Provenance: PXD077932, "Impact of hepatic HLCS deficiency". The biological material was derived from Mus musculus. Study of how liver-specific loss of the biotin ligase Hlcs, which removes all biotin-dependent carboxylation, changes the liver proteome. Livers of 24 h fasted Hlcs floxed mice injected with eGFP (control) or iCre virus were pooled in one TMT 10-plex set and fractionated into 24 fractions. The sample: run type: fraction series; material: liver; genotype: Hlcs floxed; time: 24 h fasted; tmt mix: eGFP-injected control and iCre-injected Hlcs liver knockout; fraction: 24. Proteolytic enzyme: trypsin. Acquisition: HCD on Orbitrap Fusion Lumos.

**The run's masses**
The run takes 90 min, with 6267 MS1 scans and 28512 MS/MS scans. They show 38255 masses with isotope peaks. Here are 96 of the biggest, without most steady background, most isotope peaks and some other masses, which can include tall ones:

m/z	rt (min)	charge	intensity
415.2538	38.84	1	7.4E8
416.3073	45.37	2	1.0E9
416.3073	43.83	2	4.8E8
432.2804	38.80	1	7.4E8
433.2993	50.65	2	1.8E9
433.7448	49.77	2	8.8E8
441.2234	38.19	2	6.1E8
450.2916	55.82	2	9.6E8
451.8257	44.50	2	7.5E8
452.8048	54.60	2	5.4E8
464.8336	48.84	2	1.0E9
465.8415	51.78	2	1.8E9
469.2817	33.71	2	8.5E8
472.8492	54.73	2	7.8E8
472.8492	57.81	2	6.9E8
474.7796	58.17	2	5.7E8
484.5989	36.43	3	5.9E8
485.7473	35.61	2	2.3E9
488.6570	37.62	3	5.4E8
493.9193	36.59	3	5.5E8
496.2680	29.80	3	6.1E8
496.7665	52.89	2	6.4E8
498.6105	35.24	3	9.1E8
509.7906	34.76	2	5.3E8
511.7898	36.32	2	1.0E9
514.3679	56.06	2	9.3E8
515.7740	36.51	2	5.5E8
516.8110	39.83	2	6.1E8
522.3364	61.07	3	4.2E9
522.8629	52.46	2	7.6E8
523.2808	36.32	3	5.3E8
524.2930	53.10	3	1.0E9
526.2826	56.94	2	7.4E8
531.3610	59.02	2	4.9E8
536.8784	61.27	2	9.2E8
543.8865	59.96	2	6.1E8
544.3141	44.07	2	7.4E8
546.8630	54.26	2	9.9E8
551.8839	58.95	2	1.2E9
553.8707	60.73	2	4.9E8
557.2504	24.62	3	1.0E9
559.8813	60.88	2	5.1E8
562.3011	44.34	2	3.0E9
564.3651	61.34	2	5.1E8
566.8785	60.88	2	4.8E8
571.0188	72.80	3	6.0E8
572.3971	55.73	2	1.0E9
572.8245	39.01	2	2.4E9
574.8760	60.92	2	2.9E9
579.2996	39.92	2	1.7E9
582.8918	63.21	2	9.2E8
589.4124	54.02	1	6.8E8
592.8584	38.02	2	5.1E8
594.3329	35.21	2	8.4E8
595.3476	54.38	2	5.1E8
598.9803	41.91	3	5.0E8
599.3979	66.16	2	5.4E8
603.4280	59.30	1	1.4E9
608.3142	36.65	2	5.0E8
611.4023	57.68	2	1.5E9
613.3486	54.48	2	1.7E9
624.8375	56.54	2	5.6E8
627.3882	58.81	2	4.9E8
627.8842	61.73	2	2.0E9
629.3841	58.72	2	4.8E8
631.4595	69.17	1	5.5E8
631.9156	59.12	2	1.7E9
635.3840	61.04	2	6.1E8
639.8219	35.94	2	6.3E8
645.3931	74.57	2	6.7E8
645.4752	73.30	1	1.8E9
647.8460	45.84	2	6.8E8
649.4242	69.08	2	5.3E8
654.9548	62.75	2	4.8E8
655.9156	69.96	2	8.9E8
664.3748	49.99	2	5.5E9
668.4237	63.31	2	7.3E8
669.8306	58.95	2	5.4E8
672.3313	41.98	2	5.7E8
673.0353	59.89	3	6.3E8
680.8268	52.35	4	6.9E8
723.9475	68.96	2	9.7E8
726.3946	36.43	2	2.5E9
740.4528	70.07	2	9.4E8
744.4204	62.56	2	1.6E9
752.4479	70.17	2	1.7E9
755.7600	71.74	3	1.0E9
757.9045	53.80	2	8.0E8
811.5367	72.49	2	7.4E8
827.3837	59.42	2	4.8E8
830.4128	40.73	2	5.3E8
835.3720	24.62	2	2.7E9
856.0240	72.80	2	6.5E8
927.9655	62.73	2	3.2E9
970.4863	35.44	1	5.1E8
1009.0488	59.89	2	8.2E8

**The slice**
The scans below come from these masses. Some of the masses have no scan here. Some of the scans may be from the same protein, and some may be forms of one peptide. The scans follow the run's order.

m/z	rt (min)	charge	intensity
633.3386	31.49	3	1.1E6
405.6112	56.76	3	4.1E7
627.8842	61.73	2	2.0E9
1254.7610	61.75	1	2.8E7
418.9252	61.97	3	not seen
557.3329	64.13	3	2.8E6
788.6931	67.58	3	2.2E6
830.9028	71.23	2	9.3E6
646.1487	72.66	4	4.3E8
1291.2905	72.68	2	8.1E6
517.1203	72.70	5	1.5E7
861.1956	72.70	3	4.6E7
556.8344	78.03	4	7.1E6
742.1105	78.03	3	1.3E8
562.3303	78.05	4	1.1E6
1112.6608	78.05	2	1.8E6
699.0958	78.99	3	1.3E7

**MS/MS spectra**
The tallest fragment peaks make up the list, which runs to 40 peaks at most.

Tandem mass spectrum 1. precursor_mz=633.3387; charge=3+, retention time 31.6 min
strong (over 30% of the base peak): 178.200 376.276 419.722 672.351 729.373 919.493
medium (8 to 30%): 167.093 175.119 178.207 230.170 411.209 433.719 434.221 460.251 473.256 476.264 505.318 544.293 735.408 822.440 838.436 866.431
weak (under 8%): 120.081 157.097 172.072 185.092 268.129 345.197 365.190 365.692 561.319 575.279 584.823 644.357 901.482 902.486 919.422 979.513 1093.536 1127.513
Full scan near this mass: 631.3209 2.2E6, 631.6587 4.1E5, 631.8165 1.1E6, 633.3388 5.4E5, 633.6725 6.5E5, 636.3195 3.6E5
Identified fragments: {"376.276": "y1 +K[TMT6plex]", "505.318": "y2 +E", "735.408": "y4 +TE", "822.440": "y5 +S", "919.493": "y6 +P", "460.251": "y6^2", "345.197": "b1 +[TMT6plex]-D", "473.256": "b2 +Q", "544.293": "b3 +A", "672.351": "b4 +Q", "729.373": "b5 +G", "866.431": "b6 +H", "433.719": "b6^2", "979.513": "b7 +I", "901.482": "y6-H2O", "644.357": "a4", "838.436": "a6", "157.097": "int. PS-CO", "185.092": "int. PS", "230.170": "tag ion"}
Ranked matches:
1. [TMT6plex]-DQAQGHIPSTEEK[TMT6plex] (confident, 99%)
Protein: AP-4 complex subunit epsilon-1 (Ap4e1, Q80V94)

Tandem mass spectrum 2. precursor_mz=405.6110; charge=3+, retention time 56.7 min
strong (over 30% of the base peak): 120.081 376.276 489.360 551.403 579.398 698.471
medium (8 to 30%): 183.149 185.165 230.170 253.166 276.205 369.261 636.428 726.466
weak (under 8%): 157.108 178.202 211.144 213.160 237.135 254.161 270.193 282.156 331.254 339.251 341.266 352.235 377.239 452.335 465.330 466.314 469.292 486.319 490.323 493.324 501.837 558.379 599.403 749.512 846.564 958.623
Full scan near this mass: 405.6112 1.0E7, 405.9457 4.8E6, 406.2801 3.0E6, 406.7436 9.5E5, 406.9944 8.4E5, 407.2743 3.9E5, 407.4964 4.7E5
Identified fragments: {"376.276": "y1 +K[TMT6plex]", "489.360": "y2 +L", "636.428": "y3 +F", "749.512": "y4 +L", "846.564": "y5 +P", "501.837": "y6^2 +R", "558.379": "y7^2 +I", "213.160": "b2 +VI", "369.261": "b3 +R", "466.314": "b4 +P", "579.398": "b5 +L", "726.466": "b6 +F", "493.324": "y6-NH3^2", "352.235": "b3-NH3", "185.165": "a2", "341.266": "a3", "551.403": "a5", "698.471": "a6", "183.149": "int. PL-CO", "211.144": "int. PL", "254.161": "int. RP", "270.193": "int. IR", "120.081": "F immonium", "230.170": "tag ion"}
Ranked matches:
1. VIRPLFLK[TMT6plex] (confident, 99%)
Protein: Receptor expression-enhancing protein 6 (Reep6, Q9JM62)

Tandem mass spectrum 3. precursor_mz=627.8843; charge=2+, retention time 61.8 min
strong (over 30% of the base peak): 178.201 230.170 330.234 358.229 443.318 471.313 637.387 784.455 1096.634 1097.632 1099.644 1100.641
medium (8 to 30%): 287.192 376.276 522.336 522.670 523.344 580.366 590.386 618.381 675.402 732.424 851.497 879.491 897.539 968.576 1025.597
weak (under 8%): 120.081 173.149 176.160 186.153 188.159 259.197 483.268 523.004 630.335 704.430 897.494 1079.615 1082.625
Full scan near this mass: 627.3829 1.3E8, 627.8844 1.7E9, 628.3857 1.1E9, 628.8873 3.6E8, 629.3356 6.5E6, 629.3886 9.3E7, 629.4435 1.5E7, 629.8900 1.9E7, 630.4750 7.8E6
Identified fragments: {"376.276": "y1 +K[TMT6plex]", "523.344": "y2 +F", "580.366": "y3 +G", "637.387": "y4 +G", "784.455": "y5 +F", "897.539": "y6 +I", "968.576": "y7 +A", "287.192": "b1 +[TMT6plex]-G", "358.229": "b2 +A", "471.313": "b3 +I", "618.381": "b4 +F", "675.402": "b5 +G", "732.424": "b6 +G", "879.491": "b7 +F", "259.197": "a1", "330.234": "a2", "443.318": "a3", "590.386": "a4", "704.430": "a6", "851.497": "a7", "120.081": "F immonium", "230.170": "tag ion"}
Ranked matches:
1. [TMT6plex]-GAIFGGFK[TMT6plex] (confident, 99%)
Protein: Alcohol dehydrogenase 1 (Adh1, P00329)

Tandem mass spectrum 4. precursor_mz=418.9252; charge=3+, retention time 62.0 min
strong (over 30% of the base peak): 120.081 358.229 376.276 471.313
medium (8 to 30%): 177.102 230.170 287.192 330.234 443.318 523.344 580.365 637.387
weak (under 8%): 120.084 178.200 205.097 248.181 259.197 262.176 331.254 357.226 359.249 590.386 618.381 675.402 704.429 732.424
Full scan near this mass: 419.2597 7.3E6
Same neutral mass as scan 3, at another charge and at about the same time. Shared peaks include that scan's b3, b4, b5, b6, y1, y2, y3 and y4.
Identified fragments: {"376.276": "y1 +K[TMT6plex]", "523.344": "y2 +F", "262.176": "y2^2", "580.365": "y3 +G", "637.387": "y4 +G", "287.192": "b1 +[TMT6plex]-G", "358.229": "b2 +A", "471.313": "b3 +I", "618.381": "b4 +F", "675.402": "b5 +G", "732.424": "b6 +G", "359.249": "y1-NH3", "259.197": "a1", "330.234": "a2", "443.318": "a3", "590.386": "a4", "704.429": "a6", "177.102": "int. FG-CO", "205.097": "int. FG", "120.081": "F immonium", "230.170": "tag ion"}
Ranked matches:
1. [TMT6plex]-GAIFGGFK[TMT6plex] (confident, 99%)
Protein: Alcohol dehydrogenase 1 (Adh1, P00329)

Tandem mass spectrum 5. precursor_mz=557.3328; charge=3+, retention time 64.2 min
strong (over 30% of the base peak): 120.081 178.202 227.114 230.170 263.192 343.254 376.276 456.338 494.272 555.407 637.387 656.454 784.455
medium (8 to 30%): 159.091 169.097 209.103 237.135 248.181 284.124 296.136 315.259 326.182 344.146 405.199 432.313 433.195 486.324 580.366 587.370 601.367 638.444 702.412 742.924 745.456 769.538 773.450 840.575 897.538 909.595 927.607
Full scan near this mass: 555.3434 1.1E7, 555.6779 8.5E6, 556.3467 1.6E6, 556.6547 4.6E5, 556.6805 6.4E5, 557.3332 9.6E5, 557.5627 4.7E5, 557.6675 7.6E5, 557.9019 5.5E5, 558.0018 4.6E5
Compared with scan 3, this peptide measures about 415.22 Da heavier. The peaks in common include scan 3's y1, y3, y4, y5 and y6. Moved by the same mass: scan 3's b1 to 702.412 (b4 here), b2 to 773.450 (b5 here).
Identified fragments: {"376.276": "y1 +K[TMT6plex]", "580.366": "y3 +GF", "637.387": "y4 +G", "784.455": "y5 +F", "897.538": "y6 +I", "702.412": "b4", "773.450": "b5 +A", "745.456": "a5", "486.324": "int. K[TMT6plex]GA", "601.367": "int. WK[TMT6plex]G", "120.081": "F immonium", "159.091": "W immonium", "230.170": "tag ion"}
Ranked matches:
1. TWK[TMT6plex]GAIFGGFK[TMT6plex] (confident, 99%)
Protein: Alcohol dehydrogenase 1 (Adh1, P00329)

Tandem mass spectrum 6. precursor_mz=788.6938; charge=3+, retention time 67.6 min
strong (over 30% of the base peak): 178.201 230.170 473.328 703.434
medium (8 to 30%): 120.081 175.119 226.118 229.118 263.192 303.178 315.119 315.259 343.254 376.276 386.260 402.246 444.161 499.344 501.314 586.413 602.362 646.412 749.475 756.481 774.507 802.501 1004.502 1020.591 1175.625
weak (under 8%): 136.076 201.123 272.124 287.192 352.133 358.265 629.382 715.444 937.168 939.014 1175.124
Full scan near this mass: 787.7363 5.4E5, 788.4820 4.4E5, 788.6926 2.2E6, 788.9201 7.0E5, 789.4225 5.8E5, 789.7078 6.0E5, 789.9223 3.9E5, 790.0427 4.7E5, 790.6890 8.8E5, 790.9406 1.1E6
Identified fragments: no ion series assigned
Ranked matches: no peptide assigned

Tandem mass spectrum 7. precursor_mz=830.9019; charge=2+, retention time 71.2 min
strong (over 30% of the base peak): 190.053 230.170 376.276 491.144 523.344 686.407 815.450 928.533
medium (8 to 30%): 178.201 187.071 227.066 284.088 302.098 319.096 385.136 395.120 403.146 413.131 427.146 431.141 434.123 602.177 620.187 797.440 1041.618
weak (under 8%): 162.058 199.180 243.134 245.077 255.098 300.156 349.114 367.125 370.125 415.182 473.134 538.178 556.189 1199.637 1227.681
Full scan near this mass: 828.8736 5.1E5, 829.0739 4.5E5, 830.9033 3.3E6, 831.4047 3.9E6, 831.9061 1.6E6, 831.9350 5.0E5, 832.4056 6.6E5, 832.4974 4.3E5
Identified fragments: {"376.276": "y1 +K[TMT6plex]", "523.344": "y2 +F", "686.407": "y3 +Y", "815.450": "y4 +E", "928.533": "y5 +I", "1041.618": "y6 +L", "1227.681": "y8 +GE", "190.053": "b1 +[Acetyl]-M[Oxidation]", "319.096": "b2 +E", "434.123": "b3 +D", "491.144": "b4 +G", "620.187": "b5 +E", "797.440": "y4-H2O", "255.098": "b2-CH4SO", "370.125": "b3-CH4SO", "427.146": "b4-CH4SO", "473.134": "b4-H2O", "556.189": "b5-CH4SO", "602.177": "b5-H2O", "162.058": "a1", "187.071": "int. GE", "227.066": "int. ED-H2O", "243.134": "int. EL", "245.077": "int. ED", "284.088": "int. EDG-H2O", "300.156": "int. GEL", "302.098": "int. EDG", "415.182": "int. DGEL", "431.141": "int. EDGE", "230.170": "tag ion"}
Ranked matches:
1. [Acetyl]-M[Oxidation]EDGELIEYFK[TMT6plex] (confident, 99%)
Protein: Translation initiation factor eIF2B subunit alpha (Eif2b1, Q99LC8)

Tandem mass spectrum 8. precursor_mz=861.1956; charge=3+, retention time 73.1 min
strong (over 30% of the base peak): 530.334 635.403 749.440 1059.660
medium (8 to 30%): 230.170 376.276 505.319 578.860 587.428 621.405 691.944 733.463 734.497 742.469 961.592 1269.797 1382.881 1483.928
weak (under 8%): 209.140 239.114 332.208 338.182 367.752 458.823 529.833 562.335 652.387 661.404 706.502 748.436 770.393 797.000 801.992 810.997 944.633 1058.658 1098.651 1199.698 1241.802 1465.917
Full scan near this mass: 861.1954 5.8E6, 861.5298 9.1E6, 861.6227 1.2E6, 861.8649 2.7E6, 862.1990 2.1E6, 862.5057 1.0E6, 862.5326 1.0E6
Identified fragments: {"376.276": "y1 +K[TMT6plex]", "505.319": "y2 +E", "652.387": "y3 +F", "749.440": "y4 +P", "961.592": "y6 +VL", "1098.651": "y7 +H", "1199.698": "y8 +T", "587.428": "b1 +[TMT6plex]-K[TMT6plex]", "734.497": "b2 +F", "367.752": "b2^2", "944.633": "b4 +PL", "1059.660": "b5 +D", "530.334": "b5^2", "578.860": "b6^2 +P", "1269.797": "b7 +L", "635.403": "b7^2", "1382.881": "b8 +I", "691.944": "b8^2", "1483.928": "b9 +T", "742.469": "b9^2", "810.997": "b10^2 +H", "1465.917": "b9-H2O", "733.463": "b9-H2O^2", "801.992": "b10-H2O^2", "706.502": "a2", "1241.802": "a7", "239.114": "int. TH", "338.182": "int. THV", "562.335": "int. PLITH", "661.404": "int. PLITHV", "230.170": "tag ion"}
Ranked matches:
1. [TMT6plex]-K[TMT6plex]FPLDPLITHVLPFEK[TMT6plex] (confident, 99%)
Protein: Alcohol dehydrogenase 1 (Adh1, P00329)

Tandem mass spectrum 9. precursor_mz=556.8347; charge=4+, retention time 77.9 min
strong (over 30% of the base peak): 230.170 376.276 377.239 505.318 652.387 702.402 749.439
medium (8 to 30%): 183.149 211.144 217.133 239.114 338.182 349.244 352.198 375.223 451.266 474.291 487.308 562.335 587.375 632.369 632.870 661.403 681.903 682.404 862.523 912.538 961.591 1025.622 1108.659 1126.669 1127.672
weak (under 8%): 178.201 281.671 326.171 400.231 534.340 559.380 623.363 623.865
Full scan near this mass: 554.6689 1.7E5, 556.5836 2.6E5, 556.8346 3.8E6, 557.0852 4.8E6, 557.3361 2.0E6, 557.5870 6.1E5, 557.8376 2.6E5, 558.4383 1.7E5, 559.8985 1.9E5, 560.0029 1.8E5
Relative to scan 8, this peptide measures about 357.26 Da lighter. Recurring here: that scan's y1, y2, y3, y4 and y6. Shifted by that mass: scan 8's b2 to 377.239 (b1 here), b4 to 587.375 (b3 here), b5 to 702.402 (b4 here), b7 to 912.538 (b6 here), b8 to 1025.622 (b7 here).
Identified fragments: {"376.276": "y1 +K[TMT6plex]", "505.318": "y2 +E", "652.387": "y3 +F", "749.439": "y4 +P", "375.223": "y4^2", "862.523": "y5 +L", "961.591": "y6 +V", "377.239": "b1 +[TMT6plex]-F", "474.291": "b2 +P", "587.375": "b3 +L", "702.402": "b4 +D", "912.538": "b6 +PL", "1025.622": "b7 +I", "1126.669": "b8 +T", "632.369": "b9^2 +H", "681.903": "b10^2 +V", "487.308": "y2-H2O", "1108.659": "b8-H2O", "623.363": "b9-H2O^2", "349.244": "a1", "559.380": "a3", "183.149": "int. PL-CO", "211.144": "int. PL", "239.114": "int. TH", "326.171": "int. PLD", "338.182": "int. THV", "352.198": "int. ITH", "451.266": "int. ITHV", "562.335": "int. PLITH", "661.403": "int. PLITHV", "230.170": "tag ion", "623.865": "b9-H2O^2+i", "632.870": "b9^2+i", "682.404": "b10^2+i", "1127.672": "b8+i"}
Ranked matches:
1. [TMT6plex]-FPLDPLITHVLPFEK[TMT6plex] (confident, 99%)
Protein: Alcohol dehydrogenase 1 (Adh1, P00329)

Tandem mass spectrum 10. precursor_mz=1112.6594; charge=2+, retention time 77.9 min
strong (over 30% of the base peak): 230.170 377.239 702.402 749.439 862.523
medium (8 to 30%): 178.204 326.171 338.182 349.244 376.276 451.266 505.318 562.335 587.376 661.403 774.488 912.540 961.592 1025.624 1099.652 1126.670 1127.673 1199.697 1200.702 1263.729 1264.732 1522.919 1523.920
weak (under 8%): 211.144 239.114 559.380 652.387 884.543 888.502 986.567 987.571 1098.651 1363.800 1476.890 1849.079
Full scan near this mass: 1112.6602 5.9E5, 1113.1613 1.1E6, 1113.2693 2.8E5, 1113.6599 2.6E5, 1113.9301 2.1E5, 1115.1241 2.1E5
The same neutral mass as scan 9, at another charge and at about the same time. Recurring here: scan 9's b7, b8, y1, y2, y3, y4, y5 and y6.
Identified fragments: {"376.276": "y1 +K[TMT6plex]", "505.318": "y2 +E", "652.387": "y3 +F", "749.439": "y4 +P", "862.523": "y5 +L", "961.592": "y6 +V", "1098.651": "y7 +H", "1199.697": "y8 +T", "1522.919": "y11 +PLI", "377.239": "b1 +[TMT6plex]-F", "587.376": "b3 +PL", "702.402": "b4 +D", "912.540": "b6 +PL", "1025.624": "b7 +I", "1126.670": "b8 +T", "1263.729": "b9 +H", "349.244": "a1", "559.380": "a3", "884.543": "a6", "211.144": "int. PL", "239.114": "int. TH", "326.171": "int. PLD", "338.182": "int. THV", "451.266": "int. ITHV", "562.335": "int. PLITH", "661.403": "int. PLITHV", "230.170": "tag ion", "1127.673": "b8+i", "1200.702": "y8+i", "1264.732": "b9+i"}
Ranked matches:
1. [TMT6plex]-FPLDPLITHVLPFEK[TMT6plex] (confident, 99%)
Protein: Alcohol dehydrogenase 1 (Adh1, P00329)

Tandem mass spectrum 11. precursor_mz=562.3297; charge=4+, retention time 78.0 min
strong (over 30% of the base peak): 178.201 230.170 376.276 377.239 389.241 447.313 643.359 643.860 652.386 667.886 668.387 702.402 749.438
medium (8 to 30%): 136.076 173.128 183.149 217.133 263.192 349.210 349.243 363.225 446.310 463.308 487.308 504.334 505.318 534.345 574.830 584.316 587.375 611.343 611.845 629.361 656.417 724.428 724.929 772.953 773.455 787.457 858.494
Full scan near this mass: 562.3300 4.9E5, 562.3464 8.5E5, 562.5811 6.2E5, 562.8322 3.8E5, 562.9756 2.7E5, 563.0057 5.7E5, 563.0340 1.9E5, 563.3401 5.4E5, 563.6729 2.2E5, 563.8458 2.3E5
Identified fragments: no ion series assigned
Ranked matches: unidentified

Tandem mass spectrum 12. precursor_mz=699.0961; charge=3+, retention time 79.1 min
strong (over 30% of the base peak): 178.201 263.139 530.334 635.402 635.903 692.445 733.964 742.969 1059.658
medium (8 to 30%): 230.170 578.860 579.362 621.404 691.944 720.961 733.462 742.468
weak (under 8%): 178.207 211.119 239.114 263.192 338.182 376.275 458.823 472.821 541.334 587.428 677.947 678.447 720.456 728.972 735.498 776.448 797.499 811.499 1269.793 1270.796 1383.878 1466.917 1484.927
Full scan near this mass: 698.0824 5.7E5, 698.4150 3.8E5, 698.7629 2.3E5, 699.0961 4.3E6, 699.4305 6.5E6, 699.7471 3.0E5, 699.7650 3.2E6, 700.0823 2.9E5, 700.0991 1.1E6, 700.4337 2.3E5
Compared with scan 8, the neutral mass is about 486.30 Da lighter. The peaks in common include scan 8's b1, b5, b5^2, b6^2, b7, b7^2, b8^2 and b9^2. Moved by the same mass: scan 8's y4 to 263.139 (y2 here).
Identified fragments: {"263.139": "y2 +PF", "587.428": "b1 +[TMT6plex]-K[TMT6plex]", "472.821": "b4^2 +FPL", "1059.658": "b5 +D", "530.334": "b5^2", "578.860": "b6^2 +P", "1269.793": "b7 +L", "635.402": "b7^2", "691.944": "b8^2 +I", "742.468": "b9^2 +T", "733.462": "b9-H2O^2", "211.119": "int. TH-CO", "239.114": "int. TH", "338.182": "int. THV", "230.170": "tag ion", "579.362": "b6^2+i", "635.903": "b7^2+i", "1270.796": "b7+i"}
Ranked matches:
1. [TMT6plex]-K[TMT6plex]FPLDPLITHVLPF (confident, 99%)
Protein: Alcohol dehydrogenase 1 (Adh1, P00329)

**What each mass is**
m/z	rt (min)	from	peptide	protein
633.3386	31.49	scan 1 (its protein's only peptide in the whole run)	[TMT6plex]-DQAQGHIPSTEEK[TMT6plex]	Ap4e1 (rests on one peptide)
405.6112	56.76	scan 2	VIRPLFLK[TMT6plex]	Reep6
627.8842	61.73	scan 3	[TMT6plex]-GAIFGGFK[TMT6plex]	Adh1
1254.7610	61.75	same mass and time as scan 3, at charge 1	[TMT6plex]-GAIFGGFK[TMT6plex]	Adh1
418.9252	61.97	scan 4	[TMT6plex]-GAIFGGFK[TMT6plex]	Adh1
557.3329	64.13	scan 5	TWK[TMT6plex]GAIFGGFK[TMT6plex]	Adh1
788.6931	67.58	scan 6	unlabelled	-
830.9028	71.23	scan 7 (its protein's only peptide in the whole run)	[Acetyl]-M[Oxidation]EDGELIEYFK[TMT6plex]	Eif2b1 (rests on one peptide)
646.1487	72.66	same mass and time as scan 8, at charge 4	[TMT6plex]-K[TMT6plex]FPLDPLITHVLPFEK[TMT6plex]	Adh1
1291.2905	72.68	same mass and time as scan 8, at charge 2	[TMT6plex]-K[TMT6plex]FPLDPLITHVLPFEK[TMT6plex]	Adh1
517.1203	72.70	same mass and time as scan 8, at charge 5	[TMT6plex]-K[TMT6plex]FPLDPLITHVLPFEK[TMT6plex]	Adh1
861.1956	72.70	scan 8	[TMT6plex]-K[TMT6plex]FPLDPLITHVLPFEK[TMT6plex]	Adh1
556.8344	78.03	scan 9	[TMT6plex]-FPLDPLITHVLPFEK[TMT6plex]	Adh1
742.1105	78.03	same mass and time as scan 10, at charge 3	[TMT6plex]-FPLDPLITHVLPFEK[TMT6plex]	Adh1
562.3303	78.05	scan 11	unlabelled	-
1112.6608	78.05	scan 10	[TMT6plex]-FPLDPLITHVLPFEK[TMT6plex]	Adh1
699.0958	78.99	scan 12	[TMT6plex]-K[TMT6plex]FPLDPLITHVLPF	Adh1

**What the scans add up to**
- Scans 3, 4, 5, 8, 9, 10 and 12: 5 peptides of Alcohol dehydrogenase 1 (Adh1, P00329). These scans cover residues 314-324 and 340-355 of its 375 residues.